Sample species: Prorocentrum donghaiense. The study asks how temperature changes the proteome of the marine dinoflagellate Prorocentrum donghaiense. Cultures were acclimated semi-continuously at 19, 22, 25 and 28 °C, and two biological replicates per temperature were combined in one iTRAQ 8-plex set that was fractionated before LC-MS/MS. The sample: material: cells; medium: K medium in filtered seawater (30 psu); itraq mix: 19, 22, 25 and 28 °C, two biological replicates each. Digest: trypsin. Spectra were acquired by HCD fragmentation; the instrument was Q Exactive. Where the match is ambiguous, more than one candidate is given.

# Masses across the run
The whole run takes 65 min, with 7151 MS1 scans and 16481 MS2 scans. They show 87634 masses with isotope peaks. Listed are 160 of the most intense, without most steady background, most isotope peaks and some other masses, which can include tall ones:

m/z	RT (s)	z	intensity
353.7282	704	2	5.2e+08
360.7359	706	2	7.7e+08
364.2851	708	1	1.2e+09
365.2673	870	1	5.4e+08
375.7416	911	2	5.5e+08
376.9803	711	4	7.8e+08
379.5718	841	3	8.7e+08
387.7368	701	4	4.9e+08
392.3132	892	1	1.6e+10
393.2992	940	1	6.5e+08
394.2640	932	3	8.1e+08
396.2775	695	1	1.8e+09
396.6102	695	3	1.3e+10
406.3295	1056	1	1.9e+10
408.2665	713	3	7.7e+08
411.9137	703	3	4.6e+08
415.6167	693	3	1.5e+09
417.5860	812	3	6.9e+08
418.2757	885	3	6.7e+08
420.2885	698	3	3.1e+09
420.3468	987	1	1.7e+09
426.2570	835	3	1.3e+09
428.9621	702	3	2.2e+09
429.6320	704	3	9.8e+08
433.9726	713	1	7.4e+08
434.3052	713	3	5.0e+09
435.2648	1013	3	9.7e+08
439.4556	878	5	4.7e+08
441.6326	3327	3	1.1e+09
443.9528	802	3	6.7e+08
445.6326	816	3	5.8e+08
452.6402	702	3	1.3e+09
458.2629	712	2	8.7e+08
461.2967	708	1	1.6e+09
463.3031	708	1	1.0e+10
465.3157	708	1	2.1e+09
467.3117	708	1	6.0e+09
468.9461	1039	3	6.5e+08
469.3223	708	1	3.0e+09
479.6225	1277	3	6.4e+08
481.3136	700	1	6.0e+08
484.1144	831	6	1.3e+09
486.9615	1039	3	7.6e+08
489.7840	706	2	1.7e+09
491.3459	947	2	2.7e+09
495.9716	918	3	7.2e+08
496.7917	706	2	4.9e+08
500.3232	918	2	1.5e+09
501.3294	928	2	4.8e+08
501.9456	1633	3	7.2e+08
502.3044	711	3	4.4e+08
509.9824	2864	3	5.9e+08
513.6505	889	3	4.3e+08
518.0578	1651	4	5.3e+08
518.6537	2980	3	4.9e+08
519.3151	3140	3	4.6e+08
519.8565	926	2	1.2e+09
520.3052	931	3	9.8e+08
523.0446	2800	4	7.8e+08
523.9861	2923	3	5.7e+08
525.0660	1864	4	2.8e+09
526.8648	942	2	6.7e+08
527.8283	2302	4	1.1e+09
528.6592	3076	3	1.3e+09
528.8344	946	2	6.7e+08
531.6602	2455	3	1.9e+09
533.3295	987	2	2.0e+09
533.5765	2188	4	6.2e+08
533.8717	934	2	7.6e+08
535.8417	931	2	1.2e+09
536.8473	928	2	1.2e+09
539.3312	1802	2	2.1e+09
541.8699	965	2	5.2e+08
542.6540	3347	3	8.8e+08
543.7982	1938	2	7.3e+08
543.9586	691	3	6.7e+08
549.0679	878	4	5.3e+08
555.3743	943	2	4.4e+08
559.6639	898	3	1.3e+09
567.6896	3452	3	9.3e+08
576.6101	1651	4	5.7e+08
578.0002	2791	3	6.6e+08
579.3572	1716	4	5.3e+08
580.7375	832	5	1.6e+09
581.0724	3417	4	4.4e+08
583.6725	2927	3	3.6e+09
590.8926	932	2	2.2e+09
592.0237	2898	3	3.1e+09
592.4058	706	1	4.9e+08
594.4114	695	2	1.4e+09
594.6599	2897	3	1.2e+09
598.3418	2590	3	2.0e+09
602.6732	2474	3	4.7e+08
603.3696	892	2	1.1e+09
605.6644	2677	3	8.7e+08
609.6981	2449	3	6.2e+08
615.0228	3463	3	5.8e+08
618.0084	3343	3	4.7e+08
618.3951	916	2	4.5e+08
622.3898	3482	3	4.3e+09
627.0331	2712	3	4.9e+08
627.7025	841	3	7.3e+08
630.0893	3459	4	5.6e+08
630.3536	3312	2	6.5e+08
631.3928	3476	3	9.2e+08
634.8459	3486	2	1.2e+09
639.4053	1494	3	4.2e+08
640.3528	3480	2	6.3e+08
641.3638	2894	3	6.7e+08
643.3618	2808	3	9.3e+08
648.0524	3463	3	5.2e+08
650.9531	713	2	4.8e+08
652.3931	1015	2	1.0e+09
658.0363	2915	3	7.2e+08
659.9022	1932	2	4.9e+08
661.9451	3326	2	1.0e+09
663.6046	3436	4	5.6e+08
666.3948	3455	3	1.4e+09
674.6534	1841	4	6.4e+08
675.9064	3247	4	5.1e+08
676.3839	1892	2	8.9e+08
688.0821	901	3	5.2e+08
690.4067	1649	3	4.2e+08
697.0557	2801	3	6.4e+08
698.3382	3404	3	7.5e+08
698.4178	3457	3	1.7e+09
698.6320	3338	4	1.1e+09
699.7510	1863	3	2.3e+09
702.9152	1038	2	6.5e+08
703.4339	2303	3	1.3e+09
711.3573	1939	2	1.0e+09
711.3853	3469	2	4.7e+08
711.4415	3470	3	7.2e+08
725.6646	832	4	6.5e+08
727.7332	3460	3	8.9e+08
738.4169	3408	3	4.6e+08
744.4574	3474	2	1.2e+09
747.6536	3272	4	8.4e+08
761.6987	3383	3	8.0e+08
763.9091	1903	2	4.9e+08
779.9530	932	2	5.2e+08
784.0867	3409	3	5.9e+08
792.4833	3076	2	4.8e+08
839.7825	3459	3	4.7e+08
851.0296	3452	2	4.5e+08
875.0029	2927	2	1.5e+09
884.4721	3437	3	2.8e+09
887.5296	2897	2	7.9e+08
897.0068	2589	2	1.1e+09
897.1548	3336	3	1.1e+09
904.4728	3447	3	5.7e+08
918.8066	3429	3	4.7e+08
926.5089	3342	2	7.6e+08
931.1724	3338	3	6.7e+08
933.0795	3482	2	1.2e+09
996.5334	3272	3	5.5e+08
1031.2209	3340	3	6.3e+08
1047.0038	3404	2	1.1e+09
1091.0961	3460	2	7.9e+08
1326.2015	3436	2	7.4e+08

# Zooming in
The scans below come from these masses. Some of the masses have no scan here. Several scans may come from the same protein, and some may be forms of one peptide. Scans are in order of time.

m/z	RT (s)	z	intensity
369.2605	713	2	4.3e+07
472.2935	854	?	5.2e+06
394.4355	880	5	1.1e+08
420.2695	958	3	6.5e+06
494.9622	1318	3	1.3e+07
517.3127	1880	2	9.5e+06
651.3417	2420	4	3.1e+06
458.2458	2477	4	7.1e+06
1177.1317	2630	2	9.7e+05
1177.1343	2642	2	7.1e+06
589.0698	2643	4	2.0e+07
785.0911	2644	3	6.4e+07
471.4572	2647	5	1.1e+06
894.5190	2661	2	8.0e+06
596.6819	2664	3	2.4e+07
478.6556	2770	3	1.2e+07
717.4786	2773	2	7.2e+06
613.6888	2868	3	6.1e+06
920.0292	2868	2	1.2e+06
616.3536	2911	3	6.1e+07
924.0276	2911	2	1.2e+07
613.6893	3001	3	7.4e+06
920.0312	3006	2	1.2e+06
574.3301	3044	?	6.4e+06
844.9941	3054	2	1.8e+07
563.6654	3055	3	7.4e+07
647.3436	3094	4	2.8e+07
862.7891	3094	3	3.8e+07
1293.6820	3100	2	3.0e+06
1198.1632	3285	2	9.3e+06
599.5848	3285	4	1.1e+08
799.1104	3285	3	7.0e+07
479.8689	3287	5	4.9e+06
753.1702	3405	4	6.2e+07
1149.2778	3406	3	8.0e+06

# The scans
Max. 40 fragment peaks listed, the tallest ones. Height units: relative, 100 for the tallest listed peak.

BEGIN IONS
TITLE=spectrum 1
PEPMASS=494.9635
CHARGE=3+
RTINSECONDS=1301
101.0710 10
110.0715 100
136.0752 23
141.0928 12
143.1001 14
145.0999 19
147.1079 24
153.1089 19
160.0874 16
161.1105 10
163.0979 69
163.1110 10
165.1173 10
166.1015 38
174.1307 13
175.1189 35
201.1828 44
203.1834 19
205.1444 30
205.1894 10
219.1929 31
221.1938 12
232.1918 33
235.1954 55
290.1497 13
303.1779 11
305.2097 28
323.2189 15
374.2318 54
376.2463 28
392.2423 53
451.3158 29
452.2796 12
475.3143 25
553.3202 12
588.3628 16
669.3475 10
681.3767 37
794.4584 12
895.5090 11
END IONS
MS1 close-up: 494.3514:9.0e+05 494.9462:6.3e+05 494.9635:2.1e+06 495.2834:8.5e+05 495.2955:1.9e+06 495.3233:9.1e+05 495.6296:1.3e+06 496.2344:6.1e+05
Peak labels: Imm-Q 101.0710; Imm-H 110.0715; y1 175.1189; y2 303.1779; cleaved tag 305.2097; b1 392.2423; y4 553.3202; b3 588.3628; y6 681.3767; y7 794.4584; y8 895.5090
Possible sequences:
#1 (+304.21)-SPVTLGALHQR, probability 90%
From: RZ-type domain-containing protein (PCOR1329_LOCUS8277, A0ABN9Q6G1, Prorocentrum cordatum)

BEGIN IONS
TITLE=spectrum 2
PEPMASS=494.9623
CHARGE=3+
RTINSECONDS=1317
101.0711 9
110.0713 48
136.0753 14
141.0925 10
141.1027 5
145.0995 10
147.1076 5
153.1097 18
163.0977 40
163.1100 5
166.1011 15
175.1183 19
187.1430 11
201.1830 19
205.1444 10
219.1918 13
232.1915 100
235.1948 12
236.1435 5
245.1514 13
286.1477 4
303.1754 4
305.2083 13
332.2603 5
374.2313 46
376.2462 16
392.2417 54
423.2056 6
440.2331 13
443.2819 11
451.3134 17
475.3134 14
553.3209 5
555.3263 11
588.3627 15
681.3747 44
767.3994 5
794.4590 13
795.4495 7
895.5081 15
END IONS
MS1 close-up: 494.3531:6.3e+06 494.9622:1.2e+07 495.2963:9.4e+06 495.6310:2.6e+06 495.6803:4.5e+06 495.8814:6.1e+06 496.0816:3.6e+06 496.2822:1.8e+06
The same precursor as scan 1 and at about the same time. The peaks in common include that scan's b1, b3, y1, y2, y4, y6, y7 and y8.
Peak labels: Imm-Q 101.0711; Imm-H 110.0713; y1 175.1183; y2-17 286.1477; y2 303.1754; cleaved tag 305.2083; b1 392.2417; y3-17 423.2056; y3 440.2331; y4 553.3209; b3 588.3627; y6 681.3747; y7 794.4590; y8 895.5081
Possible sequences:
#1 (+304.21)-SPVTLGALHQR, probability 99%
From: RZ-type domain-containing protein (PCOR1329_LOCUS8277, A0ABN9Q6G1, Prorocentrum cordatum)

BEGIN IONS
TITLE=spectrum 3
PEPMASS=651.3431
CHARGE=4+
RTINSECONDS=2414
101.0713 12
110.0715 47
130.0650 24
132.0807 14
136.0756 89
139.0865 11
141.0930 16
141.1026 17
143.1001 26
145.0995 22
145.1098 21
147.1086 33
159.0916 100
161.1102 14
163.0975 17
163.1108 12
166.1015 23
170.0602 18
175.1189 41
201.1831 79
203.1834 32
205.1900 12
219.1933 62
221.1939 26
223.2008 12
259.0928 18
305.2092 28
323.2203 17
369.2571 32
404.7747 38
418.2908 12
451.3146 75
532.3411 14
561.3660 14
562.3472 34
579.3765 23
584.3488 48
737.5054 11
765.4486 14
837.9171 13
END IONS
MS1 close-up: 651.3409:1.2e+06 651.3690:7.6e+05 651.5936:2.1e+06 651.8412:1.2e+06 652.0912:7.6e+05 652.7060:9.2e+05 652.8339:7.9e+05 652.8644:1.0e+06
Peak labels: Imm-Q 101.0713; Imm-Y 136.0756; Imm-W 159.0916; cleaved tag 305.2092; b1^2 369.2571; b2^2 404.7747; y1 451.3146; y2-17 562.3472; y2 579.3765; b5^2 584.3488; b1 737.5054; y3 765.4486; b9^2 837.9171
Possible sequences:
#1 (+304.21)-K(+304.21)APFDM(+15.99)MDNYWQK(+304.21), probability 55%
#2 (+304.21)-K(+304.21)APFDMM(+15.99)DNYWQK(+304.21), probability 40%
From: Histidine kinase/HSP90-like ATPase domain-containing protein (PCOR1329_LOCUS69504, A0ABN9WQ13, Prorocentrum cordatum)

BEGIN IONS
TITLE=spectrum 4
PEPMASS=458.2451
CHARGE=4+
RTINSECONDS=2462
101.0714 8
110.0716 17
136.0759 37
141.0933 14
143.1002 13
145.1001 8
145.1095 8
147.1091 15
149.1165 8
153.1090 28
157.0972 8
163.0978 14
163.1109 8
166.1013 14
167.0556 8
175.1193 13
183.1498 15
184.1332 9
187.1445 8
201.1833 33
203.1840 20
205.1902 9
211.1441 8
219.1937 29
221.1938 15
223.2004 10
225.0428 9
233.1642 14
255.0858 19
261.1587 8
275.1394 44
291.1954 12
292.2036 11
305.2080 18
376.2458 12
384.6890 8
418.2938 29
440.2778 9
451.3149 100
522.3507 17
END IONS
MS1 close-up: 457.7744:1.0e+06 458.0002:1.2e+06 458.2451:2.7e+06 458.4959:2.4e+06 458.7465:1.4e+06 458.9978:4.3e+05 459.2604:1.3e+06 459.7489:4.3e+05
Peak labels: none
Possible sequences: none found

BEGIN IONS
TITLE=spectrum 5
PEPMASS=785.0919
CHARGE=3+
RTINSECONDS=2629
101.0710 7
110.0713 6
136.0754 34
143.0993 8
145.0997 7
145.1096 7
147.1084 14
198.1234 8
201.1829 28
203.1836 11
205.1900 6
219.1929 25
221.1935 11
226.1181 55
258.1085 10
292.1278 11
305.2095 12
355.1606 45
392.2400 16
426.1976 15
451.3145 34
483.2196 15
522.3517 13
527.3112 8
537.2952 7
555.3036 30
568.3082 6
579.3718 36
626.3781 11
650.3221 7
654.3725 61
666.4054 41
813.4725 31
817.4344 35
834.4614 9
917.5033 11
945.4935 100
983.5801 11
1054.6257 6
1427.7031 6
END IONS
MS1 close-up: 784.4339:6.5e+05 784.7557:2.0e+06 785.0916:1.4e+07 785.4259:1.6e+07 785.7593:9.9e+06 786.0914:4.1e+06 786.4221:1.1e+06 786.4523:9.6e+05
Peak labels: Imm-Q 101.0710; Imm-Y 136.0754; int(QP-28) 198.1234; int(QP) 226.1181; int(QE) 258.1085; int(YQ) 292.1278; cleaved tag 305.2095; int(PQE) 355.1606; b1 392.2400; int(YVY) 426.1976; y1 451.3145; int(QPQE) 483.2196; y2 522.3517; a2 527.3112; b2-18 537.2952; b2 555.3036; y3 579.3718; a3 626.3781; b3 654.3725; y4 666.4054; y5 813.4725; b4 817.4344; a5 917.5033; b5 945.4935; y7 983.5801; b10 1427.7031
Possible sequences:
#1 (+304.21)-SYVYQPQEAGLFSGAK(+304.21), probability 99%
From: Transmembrane BAX inhibitor motif-containing protein 4 (PCOR1329_LOCUS65383, A0ABN9WA29, Prorocentrum cordatum)

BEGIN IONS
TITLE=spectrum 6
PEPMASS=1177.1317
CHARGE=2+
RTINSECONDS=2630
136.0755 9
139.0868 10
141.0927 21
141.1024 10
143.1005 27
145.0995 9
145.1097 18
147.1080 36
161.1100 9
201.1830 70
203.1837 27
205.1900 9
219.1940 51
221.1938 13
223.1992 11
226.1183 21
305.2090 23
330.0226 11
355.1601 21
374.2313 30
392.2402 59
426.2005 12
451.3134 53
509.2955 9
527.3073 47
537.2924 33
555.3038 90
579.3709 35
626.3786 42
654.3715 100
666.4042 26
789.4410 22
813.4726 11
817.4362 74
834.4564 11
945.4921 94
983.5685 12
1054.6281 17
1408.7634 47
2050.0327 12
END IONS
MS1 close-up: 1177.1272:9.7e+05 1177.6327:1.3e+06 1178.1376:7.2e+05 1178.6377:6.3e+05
Same neutral mass as scan 5, in a different charge state and at about the same time. Recurring here: that scan's b3, b4, b5, y1, y3, y4, y5 and y7.
Peak labels: Imm-Y 136.0755; int(QP) 226.1183; cleaved tag 305.2090; int(PQE) 355.1601; b1 392.2402; int(YVY) 426.2005; y1 451.3134; a2 527.3073; b2-18 537.2924; b2 555.3038; y3 579.3709; a3 626.3786; b3 654.3715; y4 666.4042; a4 789.4410; y5 813.4726; b4 817.4362; b5 945.4921; y7 983.5685; y11 1408.7634
Possible sequences:
#1 (+304.21)-SYVYQPQEAGLFSGAK(+304.21), probability 99%
From: Transmembrane BAX inhibitor motif-containing protein 4 (PCOR1329_LOCUS65383, A0ABN9WA29, Prorocentrum cordatum)

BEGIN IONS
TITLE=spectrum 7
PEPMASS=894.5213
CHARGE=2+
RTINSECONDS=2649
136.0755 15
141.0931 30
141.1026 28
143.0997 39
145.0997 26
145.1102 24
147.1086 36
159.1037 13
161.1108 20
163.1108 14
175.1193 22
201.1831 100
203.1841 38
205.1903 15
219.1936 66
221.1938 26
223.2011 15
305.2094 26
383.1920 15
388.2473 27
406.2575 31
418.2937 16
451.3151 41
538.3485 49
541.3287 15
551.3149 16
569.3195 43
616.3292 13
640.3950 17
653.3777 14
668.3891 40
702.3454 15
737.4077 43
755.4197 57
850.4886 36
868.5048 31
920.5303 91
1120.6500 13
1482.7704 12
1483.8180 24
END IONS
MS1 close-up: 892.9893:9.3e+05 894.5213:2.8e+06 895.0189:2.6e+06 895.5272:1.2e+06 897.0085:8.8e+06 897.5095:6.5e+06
Peak labels: Imm-Y 136.0755; cleaved tag 305.2094; int(PGLD) 383.1920; b1 406.2575; y1 451.3151; y2 538.3485; a2 541.3287; b2-18 551.3149; b2 569.3195; a3 640.3950; y3 653.3777; b3 668.3891; b4-18 737.4077; b4 755.4197; b5-18 850.4886; b5 868.5048; y6 920.5303; y8 1120.6500
Possible sequences:
#1 (+304.21)-TYVSIPGLDSK(+304.21), probability 99%
From: valine--tRNA ligase (PCOR1329_LOCUS55337, A0ABN9V7H4, Prorocentrum cordatum)

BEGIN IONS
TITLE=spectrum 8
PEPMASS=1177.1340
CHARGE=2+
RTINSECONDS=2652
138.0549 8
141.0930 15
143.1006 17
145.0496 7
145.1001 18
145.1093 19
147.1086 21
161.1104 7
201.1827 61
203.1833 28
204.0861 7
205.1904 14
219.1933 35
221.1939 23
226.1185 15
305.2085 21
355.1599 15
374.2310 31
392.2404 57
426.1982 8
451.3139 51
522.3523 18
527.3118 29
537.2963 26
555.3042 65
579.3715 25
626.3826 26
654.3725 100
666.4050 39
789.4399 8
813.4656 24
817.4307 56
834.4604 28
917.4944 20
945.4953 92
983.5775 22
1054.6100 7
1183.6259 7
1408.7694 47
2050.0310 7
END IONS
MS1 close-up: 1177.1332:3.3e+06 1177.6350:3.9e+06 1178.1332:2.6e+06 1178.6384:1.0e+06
Same neutral mass as scan 5, in a different charge state and at about the same time. The peaks in common include scan 5's b4, b5, y1, y2, y3, y4, y5 and y7.
Peak labels: int(QP) 226.1185; cleaved tag 305.2085; int(PQE) 355.1599; b1 392.2404; int(YVY) 426.1982; y1 451.3139; y2 522.3523; a2 527.3118; b2-18 537.2963; b2 555.3042; y3 579.3715; a3 626.3826; b3 654.3725; y4 666.4050; a4 789.4399; y5 813.4656; b4 817.4307; a5 917.4944; b5 945.4953; y7 983.5775; y8 1054.6100; y11 1408.7694
Possible sequences:
#1 (+304.21)-SYVYQPQEAGLFSGAK(+304.21), probability 99%
From: Transmembrane BAX inhibitor motif-containing protein 4 (PCOR1329_LOCUS65383, A0ABN9WA29, Prorocentrum cordatum)

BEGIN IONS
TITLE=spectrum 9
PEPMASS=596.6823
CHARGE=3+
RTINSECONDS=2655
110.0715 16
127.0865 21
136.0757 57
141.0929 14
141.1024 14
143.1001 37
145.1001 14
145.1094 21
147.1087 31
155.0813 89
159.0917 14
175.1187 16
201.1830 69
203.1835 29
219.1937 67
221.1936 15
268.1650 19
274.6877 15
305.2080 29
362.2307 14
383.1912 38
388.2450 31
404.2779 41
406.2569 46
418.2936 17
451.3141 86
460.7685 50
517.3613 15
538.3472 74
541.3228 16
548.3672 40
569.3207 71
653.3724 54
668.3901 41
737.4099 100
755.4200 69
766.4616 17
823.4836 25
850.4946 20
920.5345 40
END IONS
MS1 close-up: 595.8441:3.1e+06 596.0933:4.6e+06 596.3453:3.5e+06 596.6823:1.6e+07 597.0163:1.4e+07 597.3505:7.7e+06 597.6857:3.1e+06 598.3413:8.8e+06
Same neutral mass as scan 7, at another charge and at about the same time. Shared peaks include scan 7's b1, b2, b3, b4, y1, y2, y3 and y6.
Peak labels: int(PG-28) 127.0865; Imm-Y 136.0757; int(PG) 155.0813; int(IPG) 268.1650; int(PGLD) 383.1912; b1 406.2569; y1 451.3141; y6^2 460.7685; y2 538.3472; a2 541.3228; b2 569.3207; y3 653.3724; b3 668.3901; b4-18 737.4099; b4 755.4200; y4 766.4616; y5 823.4836; b5-18 850.4946; y6 920.5345
Possible sequences:
#1 (+304.21)-TYVSIPGLDSK(+304.21), probability 99%
From: valine--tRNA ligase (PCOR1329_LOCUS55337, A0ABN9V7H4, Prorocentrum cordatum)

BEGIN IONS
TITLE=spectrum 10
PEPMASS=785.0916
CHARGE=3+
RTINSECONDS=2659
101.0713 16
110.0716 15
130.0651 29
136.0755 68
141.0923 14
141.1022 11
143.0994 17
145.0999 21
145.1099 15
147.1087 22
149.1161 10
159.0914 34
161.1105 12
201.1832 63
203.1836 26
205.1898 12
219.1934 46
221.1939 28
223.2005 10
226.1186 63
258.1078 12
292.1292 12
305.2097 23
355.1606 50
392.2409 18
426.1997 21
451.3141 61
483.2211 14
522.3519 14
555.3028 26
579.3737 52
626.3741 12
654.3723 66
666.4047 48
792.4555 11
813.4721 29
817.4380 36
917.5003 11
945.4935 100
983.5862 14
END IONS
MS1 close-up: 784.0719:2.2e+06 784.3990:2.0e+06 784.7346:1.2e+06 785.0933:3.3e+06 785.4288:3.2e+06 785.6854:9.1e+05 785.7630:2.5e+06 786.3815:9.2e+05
Same neutral mass as scan 8, at another charge and at about the same time. The peaks in common include scan 8's b3, b4, b5, y1, y2, y3, y4 and y5.
Peak labels: Imm-Q 101.0713; Imm-Y 136.0755; int(QP) 226.1186; int(QE) 258.1078; int(YQ) 292.1292; cleaved tag 305.2097; int(PQE) 355.1606; b1 392.2409; int(YVY) 426.1997; y1 451.3141; y2 522.3519; b2 555.3028; y3 579.3737; a3 626.3741; b3 654.3723; y4 666.4047; y5 813.4721; b4 817.4380; a5 917.5003; b5 945.4935
Possible sequences:
#1 (+304.21)-SYVYQPQEAGLFSGAK(+304.21), probability 99%
From: Transmembrane BAX inhibitor motif-containing protein 4 (PCOR1329_LOCUS65383, A0ABN9WA29, Prorocentrum cordatum)

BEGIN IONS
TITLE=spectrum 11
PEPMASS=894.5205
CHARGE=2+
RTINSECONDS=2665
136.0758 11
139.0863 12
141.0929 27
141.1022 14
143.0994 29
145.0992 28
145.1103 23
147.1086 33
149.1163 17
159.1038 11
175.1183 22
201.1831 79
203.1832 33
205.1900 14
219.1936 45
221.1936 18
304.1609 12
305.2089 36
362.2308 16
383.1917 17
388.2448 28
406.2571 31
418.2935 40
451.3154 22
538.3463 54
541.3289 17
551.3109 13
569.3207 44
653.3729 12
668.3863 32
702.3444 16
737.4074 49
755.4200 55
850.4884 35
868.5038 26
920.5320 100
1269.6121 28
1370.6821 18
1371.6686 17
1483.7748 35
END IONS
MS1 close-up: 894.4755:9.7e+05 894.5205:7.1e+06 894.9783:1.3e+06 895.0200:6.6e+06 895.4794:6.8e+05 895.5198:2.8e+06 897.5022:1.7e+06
The same neutral mass as scan 9, in a different charge state and at about the same time. The peaks in common include that scan's b1, b2, b3, b4, y1, y2, y3 and y6.
Peak labels: Imm-Y 136.0758; cleaved tag 305.2089; int(PGLD) 383.1917; b1 406.2571; y1 451.3154; y2 538.3463; a2 541.3289; b2-18 551.3109; b2 569.3207; y3 653.3729; b3 668.3863; b4-18 737.4074; b4 755.4200; b5-18 850.4884; b5 868.5038; y6 920.5320
Possible sequences:
#1 (+304.21)-TYVSIPGLDSK(+304.21), probability 99%
From: valine--tRNA ligase (PCOR1329_LOCUS55337, A0ABN9V7H4, Prorocentrum cordatum)

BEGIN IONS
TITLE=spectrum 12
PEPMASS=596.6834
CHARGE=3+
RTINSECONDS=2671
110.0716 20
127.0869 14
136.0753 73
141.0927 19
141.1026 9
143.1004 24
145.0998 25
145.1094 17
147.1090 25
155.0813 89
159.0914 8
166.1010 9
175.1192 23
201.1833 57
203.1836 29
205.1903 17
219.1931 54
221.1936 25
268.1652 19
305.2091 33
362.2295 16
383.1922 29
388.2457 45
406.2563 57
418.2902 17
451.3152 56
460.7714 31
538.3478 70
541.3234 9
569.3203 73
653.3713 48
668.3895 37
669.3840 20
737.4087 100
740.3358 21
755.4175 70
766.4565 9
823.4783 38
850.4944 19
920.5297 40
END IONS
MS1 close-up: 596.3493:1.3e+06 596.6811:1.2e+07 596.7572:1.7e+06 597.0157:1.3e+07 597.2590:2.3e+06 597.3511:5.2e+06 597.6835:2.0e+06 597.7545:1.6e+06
Same neutral mass as scan 7, in a different charge state and at about the same time. Recurring here: that scan's b1, b2, b3, b4, y1, y2, y3 and y6.
Peak labels: int(PG-28) 127.0869; Imm-Y 136.0753; int(PG) 155.0813; int(IPG) 268.1652; cleaved tag 305.2091; int(PGLD) 383.1922; b1 406.2563; y1 451.3152; y6^2 460.7714; y2 538.3478; a2 541.3234; b2 569.3203; y3 653.3713; b3 668.3895; b4-18 737.4087; b4 755.4175; y4 766.4565; y5 823.4783; b5-18 850.4944; y6 920.5297
Possible sequences:
#1 (+304.21)-TYVSIPGLDSK(+304.21), probability 99%
From: valine--tRNA ligase (PCOR1329_LOCUS55337, A0ABN9V7H4, Prorocentrum cordatum)

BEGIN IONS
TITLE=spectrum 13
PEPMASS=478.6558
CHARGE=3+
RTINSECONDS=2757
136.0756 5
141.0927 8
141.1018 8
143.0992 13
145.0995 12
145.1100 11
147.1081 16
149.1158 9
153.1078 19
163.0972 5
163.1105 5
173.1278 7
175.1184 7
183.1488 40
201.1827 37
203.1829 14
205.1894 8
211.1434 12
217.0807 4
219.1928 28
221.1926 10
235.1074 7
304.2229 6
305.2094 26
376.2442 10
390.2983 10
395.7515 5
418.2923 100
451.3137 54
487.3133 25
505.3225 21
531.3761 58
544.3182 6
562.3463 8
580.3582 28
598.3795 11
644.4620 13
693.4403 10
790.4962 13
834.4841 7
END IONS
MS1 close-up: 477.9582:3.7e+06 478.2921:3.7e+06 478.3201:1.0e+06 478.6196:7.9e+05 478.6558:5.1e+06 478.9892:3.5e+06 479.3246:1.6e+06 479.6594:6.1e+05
Peak labels: int(IP-28) 183.1488; int(IP) 211.1434; cleaved tag 305.2094; a1 390.2983; y4^2 395.7515; b1 418.2923; y1 451.3137; b2 531.3761; y2-18 562.3463; y2 580.3582; b3 644.4620; y3 693.4403; y4 790.4962
Possible sequences:
#1 (+304.21)-IIIPIEK(+304.21), probability 99%
From: Branchpoint-bridging protein (PCOR1329_LOCUS64210, A0ABN9W5B5, Prorocentrum cordatum)

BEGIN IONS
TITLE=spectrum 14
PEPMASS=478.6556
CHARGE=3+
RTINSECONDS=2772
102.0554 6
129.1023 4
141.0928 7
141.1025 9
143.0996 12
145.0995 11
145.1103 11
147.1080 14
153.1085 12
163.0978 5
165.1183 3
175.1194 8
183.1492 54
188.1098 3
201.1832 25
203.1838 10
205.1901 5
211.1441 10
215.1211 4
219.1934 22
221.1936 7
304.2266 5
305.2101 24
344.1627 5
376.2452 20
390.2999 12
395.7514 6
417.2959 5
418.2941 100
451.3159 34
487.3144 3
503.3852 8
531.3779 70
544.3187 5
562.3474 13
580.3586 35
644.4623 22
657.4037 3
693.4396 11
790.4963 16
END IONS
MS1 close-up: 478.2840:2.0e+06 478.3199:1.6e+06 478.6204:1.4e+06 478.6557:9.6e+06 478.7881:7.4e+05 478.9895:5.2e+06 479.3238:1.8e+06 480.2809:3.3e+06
Same precursor as scan 13 and at about the same time. Recurring here: that scan's b1, b2, b3, y1, y2, y3, y4 and y4^2.
Peak labels: Imm-E 102.0554; int(IP-28) 183.1492; int(IP) 211.1441; cleaved tag 305.2101; a1 390.2999; y4^2 395.7514; b1 418.2941; y1 451.3159; a2 503.3852; b2 531.3779; y2-18 562.3474; y2 580.3586; b3 644.4623; y3 693.4396; y4 790.4963
Possible sequences:
#1 (+304.21)-IIIPIEK(+304.21), probability 99%
From: Branchpoint-bridging protein (PCOR1329_LOCUS64210, A0ABN9W5B5, Prorocentrum cordatum)

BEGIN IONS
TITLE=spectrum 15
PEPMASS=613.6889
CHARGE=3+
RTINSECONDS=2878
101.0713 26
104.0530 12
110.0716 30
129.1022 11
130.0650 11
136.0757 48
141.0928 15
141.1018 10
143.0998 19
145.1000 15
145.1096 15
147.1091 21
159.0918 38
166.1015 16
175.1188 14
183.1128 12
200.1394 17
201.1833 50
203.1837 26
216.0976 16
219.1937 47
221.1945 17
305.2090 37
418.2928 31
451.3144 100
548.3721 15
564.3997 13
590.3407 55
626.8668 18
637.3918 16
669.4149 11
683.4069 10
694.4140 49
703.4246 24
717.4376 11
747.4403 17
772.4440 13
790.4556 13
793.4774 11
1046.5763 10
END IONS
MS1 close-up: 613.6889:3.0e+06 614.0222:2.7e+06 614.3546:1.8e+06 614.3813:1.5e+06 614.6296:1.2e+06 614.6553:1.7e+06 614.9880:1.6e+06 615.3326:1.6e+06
Peak labels: Imm-Q 101.0713; Imm-W 159.0918; cleaved tag 305.2090; b1 418.2928; y1 451.3144; b3 590.3407; y2 637.3918; y3 694.4140; b4 703.4246; b5-18 772.4440; b5 790.4556; y4 793.4774; b7 1046.5763
Possible sequences:
#1 (+304.21)-LGDLSQQVGWK(+304.21), probability 99%
From: 60S ribosomal protein L13a (PCOR1329_LOCUS33038, A0ABN9SVQ1, Prorocentrum cordatum)

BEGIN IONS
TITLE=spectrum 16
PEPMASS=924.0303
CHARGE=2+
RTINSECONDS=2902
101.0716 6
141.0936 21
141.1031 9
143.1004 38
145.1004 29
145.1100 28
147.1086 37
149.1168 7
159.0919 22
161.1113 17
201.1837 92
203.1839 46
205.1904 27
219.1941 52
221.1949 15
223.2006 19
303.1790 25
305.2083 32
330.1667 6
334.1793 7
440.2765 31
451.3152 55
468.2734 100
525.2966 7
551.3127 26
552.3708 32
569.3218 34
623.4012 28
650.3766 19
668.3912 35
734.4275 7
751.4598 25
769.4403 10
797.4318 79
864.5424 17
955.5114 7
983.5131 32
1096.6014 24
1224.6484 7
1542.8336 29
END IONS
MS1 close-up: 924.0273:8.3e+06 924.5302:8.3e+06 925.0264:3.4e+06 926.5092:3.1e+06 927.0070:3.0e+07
Peak labels: Imm-Q 101.0716; Imm-W 159.0919; int(TVE) 330.1667; a1 440.2765; y1 451.3152; b1 468.2734; b2-18 551.3127; y2 552.3708; b2 569.3218; y3 623.4012; b3-18 650.3766; b3 668.3912; y4-17 734.4275; y4 751.4598; a4 769.4403; b4 797.4318; y5 864.5424; a5 955.5114; b5 983.5131; b6 1096.6014; b7 1224.6484
Possible sequences:
#1 (+304.21)-YTVEWLQATK(+304.21), probability 99%
From: Protein S-acyltransferase (PCOR1329_LOCUS23884, A0ABN9S0Q3, Prorocentrum cordatum)

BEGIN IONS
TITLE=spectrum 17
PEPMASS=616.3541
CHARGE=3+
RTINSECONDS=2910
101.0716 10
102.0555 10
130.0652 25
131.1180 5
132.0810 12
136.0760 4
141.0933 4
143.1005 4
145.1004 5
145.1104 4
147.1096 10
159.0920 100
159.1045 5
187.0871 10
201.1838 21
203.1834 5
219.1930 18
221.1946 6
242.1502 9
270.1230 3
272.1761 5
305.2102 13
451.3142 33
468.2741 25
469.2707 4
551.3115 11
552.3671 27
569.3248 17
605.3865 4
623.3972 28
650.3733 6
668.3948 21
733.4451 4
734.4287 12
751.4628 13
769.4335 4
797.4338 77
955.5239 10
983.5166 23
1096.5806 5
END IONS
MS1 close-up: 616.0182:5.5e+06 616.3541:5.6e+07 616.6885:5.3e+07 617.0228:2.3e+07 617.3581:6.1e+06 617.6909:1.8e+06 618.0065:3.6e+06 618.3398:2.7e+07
The same neutral mass as scan 16, in a different charge state and at about the same time. The peaks in common include scan 16's b3, b4, b5, b6, y1, y2, y3 and y4.
Peak labels: Imm-Q 101.0716; Imm-E 102.0555; Imm-Y 136.0760; Imm-W 159.0920; int(LQ) 242.1502; cleaved tag 305.2102; y1 451.3142; b1 468.2741; b2-18 551.3115; y2 552.3671; b2 569.3248; y3-18 605.3865; y3 623.3972; b3-18 650.3733; b3 668.3948; y4-18 733.4451; y4-17 734.4287; y4 751.4628; b4 797.4338; a5 955.5239; b5 983.5166; b6 1096.5806
Possible sequences:
#1 (+304.21)-YTVEWLQATK(+304.21), probability 99%
From: Protein S-acyltransferase (PCOR1329_LOCUS23884, A0ABN9S0Q3, Prorocentrum cordatum)

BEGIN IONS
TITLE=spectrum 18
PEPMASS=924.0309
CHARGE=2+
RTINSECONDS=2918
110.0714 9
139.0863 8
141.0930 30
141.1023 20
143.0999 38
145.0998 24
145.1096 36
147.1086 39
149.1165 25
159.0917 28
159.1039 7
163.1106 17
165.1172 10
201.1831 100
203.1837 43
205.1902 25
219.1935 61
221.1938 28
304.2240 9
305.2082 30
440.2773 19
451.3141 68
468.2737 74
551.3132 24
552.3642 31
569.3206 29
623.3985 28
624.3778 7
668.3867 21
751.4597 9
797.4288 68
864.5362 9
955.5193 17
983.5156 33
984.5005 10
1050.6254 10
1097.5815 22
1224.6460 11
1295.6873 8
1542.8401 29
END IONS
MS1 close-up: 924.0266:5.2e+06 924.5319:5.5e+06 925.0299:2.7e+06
The same precursor as scan 16 and at about the same time. The peaks in common include that scan's b4, b5, b7, y1, y2, y3, y4 and y5.
Peak labels: Imm-W 159.0917; cleaved tag 305.2082; a1 440.2773; y1 451.3141; b1 468.2737; b2-18 551.3132; y2 552.3642; b2 569.3206; y3 623.3985; b3 668.3867; y4 751.4597; b4 797.4288; y5 864.5362; a5 955.5193; b5 983.5156; y6 1050.6254; b7 1224.6460; b8 1295.6873
Possible sequences:
#1 (+304.21)-YTVEWLQATK(+304.21), probability 99%
From: Protein S-acyltransferase (PCOR1329_LOCUS23884, A0ABN9S0Q3, Prorocentrum cordatum)

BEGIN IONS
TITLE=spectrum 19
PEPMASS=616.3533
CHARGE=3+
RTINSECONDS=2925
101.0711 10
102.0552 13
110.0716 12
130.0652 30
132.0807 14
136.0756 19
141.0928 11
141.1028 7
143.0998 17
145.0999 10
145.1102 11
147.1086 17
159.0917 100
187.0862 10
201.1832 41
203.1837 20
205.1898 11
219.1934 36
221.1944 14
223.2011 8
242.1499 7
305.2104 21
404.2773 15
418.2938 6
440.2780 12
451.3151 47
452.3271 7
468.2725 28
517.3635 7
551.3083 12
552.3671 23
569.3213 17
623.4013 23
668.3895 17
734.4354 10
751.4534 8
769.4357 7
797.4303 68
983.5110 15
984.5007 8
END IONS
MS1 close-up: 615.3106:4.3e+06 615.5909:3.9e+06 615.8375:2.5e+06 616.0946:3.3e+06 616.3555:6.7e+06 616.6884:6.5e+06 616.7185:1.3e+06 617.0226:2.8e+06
Same precursor as scan 17 and at about the same time. Recurring here: that scan's b2, b3, b4, b5, y1, y2, y3 and y4.
Peak labels: Imm-Q 101.0711; Imm-E 102.0552; Imm-Y 136.0756; Imm-W 159.0917; int(LQ) 242.1499; cleaved tag 305.2104; a1 440.2780; y1 451.3151; b1 468.2725; b2-18 551.3083; y2 552.3671; b2 569.3213; y3 623.4013; b3 668.3895; y4-17 734.4354; y4 751.4534; a4 769.4357; b4 797.4303; b5 983.5110
Possible sequences:
#1 (+304.21)-YTVEWLQATK(+304.21), probability 99%
From: Protein S-acyltransferase (PCOR1329_LOCUS23884, A0ABN9S0Q3, Prorocentrum cordatum)

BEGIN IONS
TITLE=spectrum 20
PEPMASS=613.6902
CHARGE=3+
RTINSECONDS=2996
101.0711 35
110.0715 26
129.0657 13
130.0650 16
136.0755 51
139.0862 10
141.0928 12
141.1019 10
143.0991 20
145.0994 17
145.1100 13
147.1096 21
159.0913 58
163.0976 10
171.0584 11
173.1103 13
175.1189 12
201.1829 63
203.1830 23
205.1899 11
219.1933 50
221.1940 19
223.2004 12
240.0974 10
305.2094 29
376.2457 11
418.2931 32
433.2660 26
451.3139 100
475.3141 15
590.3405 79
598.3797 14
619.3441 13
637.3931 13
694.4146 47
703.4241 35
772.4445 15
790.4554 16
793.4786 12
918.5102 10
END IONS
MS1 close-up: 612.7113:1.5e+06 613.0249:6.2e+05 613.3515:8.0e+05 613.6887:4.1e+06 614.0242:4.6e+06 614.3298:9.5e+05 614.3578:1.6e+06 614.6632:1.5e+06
The same precursor as scan 15, but 2 min later. The peaks in common include scan 15's b1, b3, b4, b5, y1, y2, y3 and y4.
Peak labels: Imm-Q 101.0711; Imm-W 159.0913; cleaved tag 305.2094; b1 418.2931; y1 451.3139; b2 475.3141; b3 590.3405; y2 637.3931; y3 694.4146; b4 703.4241; b5-18 772.4445; b5 790.4554; y4 793.4786; b6 918.5102
Possible sequences:
#1 (+304.21)-LGDLSQQVGWK(+304.21), probability 99%
From: 60S ribosomal protein L13a (PCOR1329_LOCUS33038, A0ABN9SVQ1, Prorocentrum cordatum)

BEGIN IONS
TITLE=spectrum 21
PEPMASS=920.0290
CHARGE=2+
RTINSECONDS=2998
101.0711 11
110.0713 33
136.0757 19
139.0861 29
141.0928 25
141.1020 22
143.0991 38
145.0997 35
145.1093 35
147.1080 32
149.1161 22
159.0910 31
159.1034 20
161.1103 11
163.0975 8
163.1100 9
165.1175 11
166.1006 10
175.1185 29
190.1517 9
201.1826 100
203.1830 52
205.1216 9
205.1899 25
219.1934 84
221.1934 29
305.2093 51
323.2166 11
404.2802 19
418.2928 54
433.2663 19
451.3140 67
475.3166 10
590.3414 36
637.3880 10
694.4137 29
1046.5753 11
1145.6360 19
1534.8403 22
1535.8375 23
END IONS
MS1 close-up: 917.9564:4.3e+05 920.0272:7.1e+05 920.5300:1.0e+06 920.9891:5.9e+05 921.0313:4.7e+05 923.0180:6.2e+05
The same neutral mass as scan 15, in a different charge state, but 2 min later. Recurring here: scan 15's b1, b3, b7, y1, y2 and y3.
Peak labels: Imm-Q 101.0711; Imm-W 159.0910; cleaved tag 305.2093; b1 418.2928; y1 451.3140; b2 475.3166; b3 590.3414; y2 637.3880; y3 694.4137; b7 1046.5753; b8 1145.6360
Possible sequences:
#1 (+304.21)-LGDLSQQVGWK(+304.21), probability 99%
From: 60S ribosomal protein L13a (PCOR1329_LOCUS33038, A0ABN9SVQ1, Prorocentrum cordatum)

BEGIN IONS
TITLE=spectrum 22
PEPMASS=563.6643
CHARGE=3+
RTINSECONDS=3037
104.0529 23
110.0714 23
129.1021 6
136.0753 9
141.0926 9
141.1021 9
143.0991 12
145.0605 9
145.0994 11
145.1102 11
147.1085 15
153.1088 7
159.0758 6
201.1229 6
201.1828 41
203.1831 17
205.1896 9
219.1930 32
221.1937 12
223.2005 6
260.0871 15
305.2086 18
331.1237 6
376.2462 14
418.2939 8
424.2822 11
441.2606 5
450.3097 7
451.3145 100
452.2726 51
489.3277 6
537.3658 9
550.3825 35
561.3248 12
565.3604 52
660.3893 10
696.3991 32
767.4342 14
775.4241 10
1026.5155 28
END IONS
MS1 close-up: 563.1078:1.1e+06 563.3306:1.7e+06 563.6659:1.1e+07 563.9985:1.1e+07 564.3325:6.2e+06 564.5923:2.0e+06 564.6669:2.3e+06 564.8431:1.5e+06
Peak labels: Imm-M 104.0529; int(SG) 145.0605; int(AS) 159.0758; int(SGD) 260.0871; cleaved tag 305.2086; int(ASGD) 331.1237; a1 424.2822; y1 451.3145; b1 452.2726; a2 537.3658; y2 550.3825; b2 565.3604; b3 696.3991; b4 767.4342; b7 1026.5155
Possible sequences:
#1 (+304.21)-FIMASGDLVK(+304.21), probability 99%
From: Transmembrane BAX inhibitor motif-containing protein 4 (PCOR1329_LOCUS65383, A0ABN9WA29, Prorocentrum cordatum)

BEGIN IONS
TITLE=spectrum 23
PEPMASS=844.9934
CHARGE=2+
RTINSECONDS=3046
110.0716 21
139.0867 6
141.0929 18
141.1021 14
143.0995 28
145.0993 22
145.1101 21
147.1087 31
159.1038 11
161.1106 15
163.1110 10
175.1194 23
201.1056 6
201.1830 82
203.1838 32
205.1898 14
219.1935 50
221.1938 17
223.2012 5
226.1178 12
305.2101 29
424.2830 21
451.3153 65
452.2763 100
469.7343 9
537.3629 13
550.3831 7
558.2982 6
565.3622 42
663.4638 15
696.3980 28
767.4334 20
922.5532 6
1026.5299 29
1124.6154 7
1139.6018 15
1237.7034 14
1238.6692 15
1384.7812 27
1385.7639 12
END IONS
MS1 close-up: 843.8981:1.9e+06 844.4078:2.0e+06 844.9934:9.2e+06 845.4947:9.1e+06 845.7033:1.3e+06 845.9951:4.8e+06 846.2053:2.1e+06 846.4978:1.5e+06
Same neutral mass as scan 22, at another charge and at about the same time. The peaks in common include scan 22's b1, b2, b3, b4, b7, y1 and y2.
Peak labels: cleaved tag 305.2101; a1 424.2830; y1 451.3153; b1 452.2763; a2 537.3629; y2 550.3831; b2 565.3622; y3 663.4638; b3 696.3980; b4 767.4334; y6 922.5532; b7 1026.5299; y8 1124.6154; b8 1139.6018; y9 1237.7034; b9 1238.6692
Possible sequences:
#1 (+304.21)-FIMASGDLVK(+304.21), probability 99%
From: Transmembrane BAX inhibitor motif-containing protein 4 (PCOR1329_LOCUS65383, A0ABN9WA29, Prorocentrum cordatum)

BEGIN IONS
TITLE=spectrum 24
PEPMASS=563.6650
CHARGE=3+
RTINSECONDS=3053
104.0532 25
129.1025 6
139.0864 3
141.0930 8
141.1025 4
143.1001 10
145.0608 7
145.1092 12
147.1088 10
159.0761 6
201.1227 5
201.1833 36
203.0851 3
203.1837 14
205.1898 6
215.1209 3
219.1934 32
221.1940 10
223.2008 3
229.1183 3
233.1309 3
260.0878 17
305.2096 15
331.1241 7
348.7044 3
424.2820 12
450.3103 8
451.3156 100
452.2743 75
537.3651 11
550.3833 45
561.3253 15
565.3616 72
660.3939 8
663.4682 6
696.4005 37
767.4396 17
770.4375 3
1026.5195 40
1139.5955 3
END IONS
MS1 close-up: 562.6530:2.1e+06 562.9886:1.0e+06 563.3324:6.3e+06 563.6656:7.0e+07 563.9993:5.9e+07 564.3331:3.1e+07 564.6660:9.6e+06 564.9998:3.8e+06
The same neutral mass as scan 23, in a different charge state and at about the same time. Recurring here: that scan's b2, b3, b4, b7, b8, y1, y2 and y3.
Peak labels: Imm-M 104.0532; int(SG) 145.0608; int(AS) 159.0761; int(DL-28) 201.1227; int(MA) 203.0851; int(DL) 229.1183; int(SGD) 260.0878; cleaved tag 305.2096; int(ASGD) 331.1241; a1 424.2820; y1 451.3156; b1 452.2743; a2 537.3651; y2 550.3833; b2 565.3616; y3 663.4682; b3 696.4005; b4 767.4396; b7 1026.5195; b8 1139.5955
Possible sequences:
#1 (+304.21)-FIMASGDLVK(+304.21), probability 99%
From: Transmembrane BAX inhibitor motif-containing protein 4 (PCOR1329_LOCUS65383, A0ABN9WA29, Prorocentrum cordatum)

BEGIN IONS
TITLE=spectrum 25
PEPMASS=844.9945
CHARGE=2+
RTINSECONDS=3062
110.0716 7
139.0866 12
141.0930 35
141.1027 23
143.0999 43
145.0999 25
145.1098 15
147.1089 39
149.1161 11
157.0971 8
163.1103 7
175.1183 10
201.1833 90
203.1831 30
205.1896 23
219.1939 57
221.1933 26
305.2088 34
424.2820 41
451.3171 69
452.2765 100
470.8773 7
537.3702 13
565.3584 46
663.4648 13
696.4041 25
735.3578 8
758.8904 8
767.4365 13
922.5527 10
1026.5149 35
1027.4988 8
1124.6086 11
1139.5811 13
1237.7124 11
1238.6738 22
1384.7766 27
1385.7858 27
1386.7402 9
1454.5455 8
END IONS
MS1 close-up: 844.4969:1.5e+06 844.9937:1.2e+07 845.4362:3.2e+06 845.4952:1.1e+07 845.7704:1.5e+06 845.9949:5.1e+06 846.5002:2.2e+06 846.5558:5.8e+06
Same neutral mass as scan 24, in a different charge state and at about the same time. The peaks in common include that scan's b1, b2, b3, b4, b7, b8, y1 and y3.
Peak labels: cleaved tag 305.2088; a1 424.2820; y1 451.3171; b1 452.2765; a2 537.3702; b2 565.3584; y3 663.4648; b3 696.4041; b4 767.4365; y6 922.5527; b7 1026.5149; y8 1124.6086; b8 1139.5811; y9 1237.7124; b9 1238.6738
Possible sequences:
#1 (+304.21)-FIMASGDLVK(+304.21), probability 99%
From: Transmembrane BAX inhibitor motif-containing protein 4 (PCOR1329_LOCUS65383, A0ABN9WA29, Prorocentrum cordatum)

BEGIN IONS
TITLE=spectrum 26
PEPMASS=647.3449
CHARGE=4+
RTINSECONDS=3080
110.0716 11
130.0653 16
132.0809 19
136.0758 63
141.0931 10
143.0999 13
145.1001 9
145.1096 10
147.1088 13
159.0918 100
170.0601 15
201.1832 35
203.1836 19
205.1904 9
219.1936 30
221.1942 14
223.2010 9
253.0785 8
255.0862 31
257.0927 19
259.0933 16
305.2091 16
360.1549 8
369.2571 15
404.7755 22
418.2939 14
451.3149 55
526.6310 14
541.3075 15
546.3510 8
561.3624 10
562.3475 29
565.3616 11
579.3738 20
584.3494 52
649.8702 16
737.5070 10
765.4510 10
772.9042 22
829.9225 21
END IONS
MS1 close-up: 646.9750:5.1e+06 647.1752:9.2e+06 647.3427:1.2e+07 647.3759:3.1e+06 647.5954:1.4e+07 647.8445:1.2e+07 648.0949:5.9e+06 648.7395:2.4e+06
Peak labels: Imm-Y 136.0758; Imm-W 159.0918; cleaved tag 305.2091; int(PFD) 360.1549; b1^2 369.2571; b2^2 404.7755; y1 451.3149; y2-18 561.3624; y2-17 562.3475; y2 579.3738; b5^2 584.3494; b6^2 649.8702; b1 737.5070; y3 765.4510; b8^2 772.9042; b9^2 829.9225
Possible sequences:
#1 (+304.21)-K(+304.21)APFDMMDNYWQK(+304.21), probability 99%
From: Histidine kinase/HSP90-like ATPase domain-containing protein (PCOR1329_LOCUS69504, A0ABN9WQ13, Prorocentrum cordatum)

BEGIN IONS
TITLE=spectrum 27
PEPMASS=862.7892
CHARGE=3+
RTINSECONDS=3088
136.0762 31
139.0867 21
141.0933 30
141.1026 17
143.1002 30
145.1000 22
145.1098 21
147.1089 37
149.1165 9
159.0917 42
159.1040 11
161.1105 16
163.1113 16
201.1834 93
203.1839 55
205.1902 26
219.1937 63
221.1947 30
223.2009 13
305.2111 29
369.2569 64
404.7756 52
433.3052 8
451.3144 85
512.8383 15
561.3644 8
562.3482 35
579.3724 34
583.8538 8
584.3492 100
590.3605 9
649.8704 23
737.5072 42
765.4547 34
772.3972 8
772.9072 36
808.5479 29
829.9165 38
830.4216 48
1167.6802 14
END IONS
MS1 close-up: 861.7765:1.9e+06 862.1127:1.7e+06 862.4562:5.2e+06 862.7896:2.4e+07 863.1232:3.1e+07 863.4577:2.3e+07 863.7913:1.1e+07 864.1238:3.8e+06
The same neutral mass as scan 26, in a different charge state and at about the same time. The peaks in common include that scan's b2^2, b5^2, b6^2, b8^2, b9^2, y1, y2 and y3.
Peak labels: Imm-Y 136.0762; Imm-W 159.0917; cleaved tag 305.2111; b1^2 369.2569; b2^2 404.7756; y1-18 433.3052; y1 451.3144; y2-18 561.3644; y2-17 562.3482; y2 579.3724; b5^2 584.3492; b6^2 649.8704; b1 737.5072; y3 765.4547; b8^2 772.9072; b2 808.5479; b9^2 829.9165; b9^2 iso1 830.4216; b5 1167.6802
Possible sequences:
#1 (+304.21)-K(+304.21)APFDMMDNYWQK(+304.21), probability 99%
From: Histidine kinase/HSP90-like ATPase domain-containing protein (PCOR1329_LOCUS69504, A0ABN9WQ13, Prorocentrum cordatum)

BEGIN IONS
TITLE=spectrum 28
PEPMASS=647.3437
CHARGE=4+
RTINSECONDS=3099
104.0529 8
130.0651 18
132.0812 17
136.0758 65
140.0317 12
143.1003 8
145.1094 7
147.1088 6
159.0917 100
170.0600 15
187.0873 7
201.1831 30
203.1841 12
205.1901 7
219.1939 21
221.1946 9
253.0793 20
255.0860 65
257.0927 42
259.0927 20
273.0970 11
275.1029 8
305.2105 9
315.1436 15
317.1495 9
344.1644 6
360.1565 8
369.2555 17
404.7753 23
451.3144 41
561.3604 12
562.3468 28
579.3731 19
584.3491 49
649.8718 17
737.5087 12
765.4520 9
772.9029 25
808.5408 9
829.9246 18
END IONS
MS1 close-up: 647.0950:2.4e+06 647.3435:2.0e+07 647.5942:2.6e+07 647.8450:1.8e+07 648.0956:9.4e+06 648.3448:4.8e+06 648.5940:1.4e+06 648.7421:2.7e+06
Same neutral mass as scan 27, at another charge and at about the same time. The peaks in common include scan 27's b2^2, b5^2, b6^2, b8^2, b9^2, y1, y2 and y3.
Peak labels: Imm-M 104.0529; Imm-Y 136.0758; Imm-W 159.0917; cleaved tag 305.2105; int(WQ) 315.1436; b1^2 369.2555; b2^2 404.7753; y1 451.3144; y2-18 561.3604; y2-17 562.3468; y2 579.3731; b5^2 584.3491; b6^2 649.8718; b1 737.5087; y3 765.4520; b8^2 772.9029; b2 808.5408; b9^2 829.9246
Possible sequences:
#1 (+304.21)-K(+304.21)APFDMMDNYWQK(+304.21), probability 99%
From: Histidine kinase/HSP90-like ATPase domain-containing protein (PCOR1329_LOCUS69504, A0ABN9WQ13, Prorocentrum cordatum)

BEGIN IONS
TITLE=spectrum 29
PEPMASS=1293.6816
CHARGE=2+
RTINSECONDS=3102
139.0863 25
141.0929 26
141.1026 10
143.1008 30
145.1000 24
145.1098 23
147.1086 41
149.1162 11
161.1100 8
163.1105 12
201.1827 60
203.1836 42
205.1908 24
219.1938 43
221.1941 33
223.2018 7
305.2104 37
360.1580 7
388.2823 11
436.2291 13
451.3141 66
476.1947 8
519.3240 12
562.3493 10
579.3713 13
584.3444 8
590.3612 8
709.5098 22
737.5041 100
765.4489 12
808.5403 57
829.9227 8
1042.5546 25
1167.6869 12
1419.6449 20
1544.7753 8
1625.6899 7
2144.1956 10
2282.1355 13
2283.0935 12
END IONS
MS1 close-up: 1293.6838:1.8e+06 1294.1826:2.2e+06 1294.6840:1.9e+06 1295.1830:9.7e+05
The same neutral mass as scan 26, in a different charge state and at about the same time. Shared peaks include scan 26's b1, b9^2, y1, y2 and y3.
Peak labels: cleaved tag 305.2104; y1 451.3141; y2-17 562.3493; y2 579.3713; a1 709.5098; b1 737.5041; y3 765.4489; b2 808.5403; b9^2 829.9227; y5 1042.5546; b5 1167.6869; y8 1419.6449; b8 1544.7753
Possible sequences:
#1 (+304.21)-K(+304.21)APFDMMDNYWQK(+304.21), probability 99%
From: Histidine kinase/HSP90-like ATPase domain-containing protein (PCOR1329_LOCUS69504, A0ABN9WQ13, Prorocentrum cordatum)

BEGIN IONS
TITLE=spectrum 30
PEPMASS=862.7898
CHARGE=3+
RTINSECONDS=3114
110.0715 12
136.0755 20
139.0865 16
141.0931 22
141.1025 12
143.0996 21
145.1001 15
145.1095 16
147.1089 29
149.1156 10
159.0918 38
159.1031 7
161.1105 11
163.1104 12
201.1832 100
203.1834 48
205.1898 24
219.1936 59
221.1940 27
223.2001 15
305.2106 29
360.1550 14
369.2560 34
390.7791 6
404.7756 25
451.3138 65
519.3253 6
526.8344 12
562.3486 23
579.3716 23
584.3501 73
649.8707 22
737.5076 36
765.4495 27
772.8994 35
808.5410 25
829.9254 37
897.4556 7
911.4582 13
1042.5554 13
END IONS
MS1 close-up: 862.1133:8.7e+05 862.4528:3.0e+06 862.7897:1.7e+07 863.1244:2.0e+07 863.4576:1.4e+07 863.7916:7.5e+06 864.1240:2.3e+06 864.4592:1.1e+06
Same neutral mass as scan 29, in a different charge state and at about the same time. Shared peaks include scan 29's b1, b2, b9^2, y1, y2, y3 and y5.
Peak labels: Imm-Y 136.0755; Imm-W 159.0918; cleaved tag 305.2106; int(PFD) 360.1550; b1^2 369.2560; b2^2 404.7756; y1 451.3138; b4^2 526.8344; y2-17 562.3486; y2 579.3716; b5^2 584.3501; b6^2 649.8707; b1 737.5076; y3 765.4495; b8^2 772.8994; b2 808.5410; b9^2 829.9254; b10^2 911.4582; y5 1042.5554
Possible sequences:
#1 (+304.21)-K(+304.21)APFDMMDNYWQK(+304.21), probability 99%
From: Histidine kinase/HSP90-like ATPase domain-containing protein (PCOR1329_LOCUS69504, A0ABN9WQ13, Prorocentrum cordatum)

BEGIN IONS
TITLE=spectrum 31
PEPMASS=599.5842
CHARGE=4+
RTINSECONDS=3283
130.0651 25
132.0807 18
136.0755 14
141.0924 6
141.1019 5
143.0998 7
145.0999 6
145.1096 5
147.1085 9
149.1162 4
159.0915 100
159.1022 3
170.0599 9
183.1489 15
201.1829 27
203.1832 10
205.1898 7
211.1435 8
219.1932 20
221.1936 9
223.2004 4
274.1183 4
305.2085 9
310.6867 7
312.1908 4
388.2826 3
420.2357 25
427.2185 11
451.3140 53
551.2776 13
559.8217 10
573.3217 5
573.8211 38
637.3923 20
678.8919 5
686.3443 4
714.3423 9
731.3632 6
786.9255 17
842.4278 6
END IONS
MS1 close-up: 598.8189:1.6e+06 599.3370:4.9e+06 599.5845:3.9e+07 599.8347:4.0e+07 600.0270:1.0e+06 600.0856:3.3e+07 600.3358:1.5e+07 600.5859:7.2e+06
Peak labels: Imm-Y 136.0755; Imm-W 159.0915; int(PL-28) 183.1489; int(PL) 211.1435; cleaved tag 305.2085; y2-17^2 310.6867; int(PLT) 312.1908; b1 420.2357; int(PLTD) 427.2185; y1 451.3140; b2 551.2776; b4^2 573.8211; y2 637.3923; b6^2 678.8919; a3 686.3443; b3 714.3423; b8^2 786.9255
Possible sequences:
#1 (+304.21)-DMYK(+304.21)PLTDWWK(+304.21), probability 99%
From: Histidine kinase/HSP90-like ATPase domain-containing protein (PCOR1329_LOCUS69504, A0ABN9WQ13, Prorocentrum cordatum)

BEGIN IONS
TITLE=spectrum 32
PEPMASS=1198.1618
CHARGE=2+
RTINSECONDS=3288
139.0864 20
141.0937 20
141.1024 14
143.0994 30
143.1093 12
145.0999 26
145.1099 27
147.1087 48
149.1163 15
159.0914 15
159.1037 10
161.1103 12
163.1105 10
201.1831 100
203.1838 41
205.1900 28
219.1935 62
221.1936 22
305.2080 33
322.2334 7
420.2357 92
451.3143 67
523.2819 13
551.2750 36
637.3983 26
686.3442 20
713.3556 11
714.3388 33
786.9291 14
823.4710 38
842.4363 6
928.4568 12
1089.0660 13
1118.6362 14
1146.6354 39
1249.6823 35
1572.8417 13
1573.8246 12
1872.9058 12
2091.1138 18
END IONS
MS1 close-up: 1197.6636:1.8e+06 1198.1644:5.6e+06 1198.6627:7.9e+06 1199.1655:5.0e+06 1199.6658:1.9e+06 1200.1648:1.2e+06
Same neutral mass as scan 31, in a different charge state and at about the same time. Recurring here: that scan's b1, b2, b3, b8^2, y1 and y2.
Peak labels: Imm-W 159.0914; cleaved tag 305.2080; b1 420.2357; y1 451.3143; a2 523.2819; b2 551.2750; y2 637.3983; a3 686.3442; b3 714.3388; b8^2 786.9291; y3 823.4710; a4 1118.6362; b4 1146.6354; y7 1249.6823; b8 1572.8417
Possible sequences:
#1 (+304.21)-DMYK(+304.21)PLTDWWK(+304.21), probability 99%
From: Histidine kinase/HSP90-like ATPase domain-containing protein (PCOR1329_LOCUS69504, A0ABN9WQ13, Prorocentrum cordatum)

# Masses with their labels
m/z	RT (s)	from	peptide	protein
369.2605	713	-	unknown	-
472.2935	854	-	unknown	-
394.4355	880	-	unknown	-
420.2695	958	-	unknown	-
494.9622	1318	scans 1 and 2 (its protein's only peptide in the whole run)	(+304.21)-SPVTLGALHQR	RZ-type domain-containing protein (A0ABN9Q6G1) (rests on one peptide)
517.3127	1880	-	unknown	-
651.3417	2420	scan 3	(+304.21)-K(+304.21)APFDM(+15.99)MDNYWQK(+304.21) (site uncertain)	Histidine kinase/HSP90-like ATPase domain-containing protein (A0ABN9WQ13)
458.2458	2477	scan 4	unknown	-
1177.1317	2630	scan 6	(+304.21)-SYVYQPQEAGLFSGAK(+304.21)	Transmembrane BAX inhibitor motif-containing protein 4 (A0ABN9WA29)
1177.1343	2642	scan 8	(+304.21)-SYVYQPQEAGLFSGAK(+304.21)	Transmembrane BAX inhibitor motif-containing protein 4 (A0ABN9WA29)
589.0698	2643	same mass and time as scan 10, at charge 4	(+304.21)-SYVYQPQEAGLFSGAK(+304.21)	Transmembrane BAX inhibitor motif-containing protein 4 (A0ABN9WA29)
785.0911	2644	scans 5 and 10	(+304.21)-SYVYQPQEAGLFSGAK(+304.21)	Transmembrane BAX inhibitor motif-containing protein 4 (A0ABN9WA29)
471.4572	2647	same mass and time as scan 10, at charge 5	(+304.21)-SYVYQPQEAGLFSGAK(+304.21)	Transmembrane BAX inhibitor motif-containing protein 4 (A0ABN9WA29)
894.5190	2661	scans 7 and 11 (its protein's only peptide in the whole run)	(+304.21)-TYVSIPGLDSK(+304.21)	valine--tRNA ligase (A0ABN9V7H4) (rests on one peptide)
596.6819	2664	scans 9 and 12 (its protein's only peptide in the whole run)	(+304.21)-TYVSIPGLDSK(+304.21)	valine--tRNA ligase (A0ABN9V7H4) (rests on one peptide)
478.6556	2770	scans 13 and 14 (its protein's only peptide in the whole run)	(+304.21)-IIIPIEK(+304.21)	Branchpoint-bridging protein (A0ABN9W5B5) (rests on one peptide)
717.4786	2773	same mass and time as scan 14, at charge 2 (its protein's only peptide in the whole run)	(+304.21)-IIIPIEK(+304.21)	Branchpoint-bridging protein (A0ABN9W5B5) (rests on one peptide)
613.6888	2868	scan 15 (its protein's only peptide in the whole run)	(+304.21)-LGDLSQQVGWK(+304.21)	60S ribosomal protein L13a (A0ABN9SVQ1) (rests on one peptide)
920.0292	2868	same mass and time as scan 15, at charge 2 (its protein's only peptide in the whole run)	(+304.21)-LGDLSQQVGWK(+304.21)	60S ribosomal protein L13a (A0ABN9SVQ1) (rests on one peptide)
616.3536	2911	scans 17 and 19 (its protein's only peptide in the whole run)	(+304.21)-YTVEWLQATK(+304.21)	Protein S-acyltransferase (A0ABN9S0Q3) (rests on one peptide)
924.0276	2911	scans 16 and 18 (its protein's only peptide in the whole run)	(+304.21)-YTVEWLQATK(+304.21)	Protein S-acyltransferase (A0ABN9S0Q3) (rests on one peptide)
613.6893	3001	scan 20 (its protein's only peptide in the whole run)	(+304.21)-LGDLSQQVGWK(+304.21)	60S ribosomal protein L13a (A0ABN9SVQ1) (rests on one peptide)
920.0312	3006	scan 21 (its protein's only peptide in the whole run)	(+304.21)-LGDLSQQVGWK(+304.21)	60S ribosomal protein L13a (A0ABN9SVQ1) (rests on one peptide)
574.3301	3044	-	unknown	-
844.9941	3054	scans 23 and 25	(+304.21)-FIMASGDLVK(+304.21)	Transmembrane BAX inhibitor motif-containing protein 4 (A0ABN9WA29)
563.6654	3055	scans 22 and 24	(+304.21)-FIMASGDLVK(+304.21)	Transmembrane BAX inhibitor motif-containing protein 4 (A0ABN9WA29)
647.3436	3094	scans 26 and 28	(+304.21)-K(+304.21)APFDMMDNYWQK(+304.21)	Histidine kinase/HSP90-like ATPase domain-containing protein (A0ABN9WQ13)
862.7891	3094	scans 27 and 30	(+304.21)-K(+304.21)APFDMMDNYWQK(+304.21)	Histidine kinase/HSP90-like ATPase domain-containing protein (A0ABN9WQ13)
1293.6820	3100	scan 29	(+304.21)-K(+304.21)APFDMMDNYWQK(+304.21)	Histidine kinase/HSP90-like ATPase domain-containing protein (A0ABN9WQ13)
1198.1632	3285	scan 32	(+304.21)-DMYK(+304.21)PLTDWWK(+304.21)	Histidine kinase/HSP90-like ATPase domain-containing protein (A0ABN9WQ13)
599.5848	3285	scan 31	(+304.21)-DMYK(+304.21)PLTDWWK(+304.21)	Histidine kinase/HSP90-like ATPase domain-containing protein (A0ABN9WQ13)
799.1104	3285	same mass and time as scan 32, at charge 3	(+304.21)-DMYK(+304.21)PLTDWWK(+304.21)	Histidine kinase/HSP90-like ATPase domain-containing protein (A0ABN9WQ13)
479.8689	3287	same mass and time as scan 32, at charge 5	(+304.21)-DMYK(+304.21)PLTDWWK(+304.21)	Histidine kinase/HSP90-like ATPase domain-containing protein (A0ABN9WQ13)
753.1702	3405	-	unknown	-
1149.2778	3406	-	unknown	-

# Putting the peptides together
- Scans 3, 26, 27, 28, 29, 30, 31 and 32: 2 peptides of Histidine kinase/HSP90-like ATPase domain-containing protein (PCOR1329_LOCUS69504, A0ABN9WQ13, Prorocentrum cordatum). These scans cover residues 364-376 and 618-628 of its 800 residues.
- Scans 5, 6, 8, 10, 22, 23, 24 and 25: 2 peptides of Transmembrane BAX inhibitor motif-containing protein 4 (PCOR1329_LOCUS65383, A0ABN9WA29, Prorocentrum cordatum). These scans cover residues 290-299 and 318-333 of its 343 residues.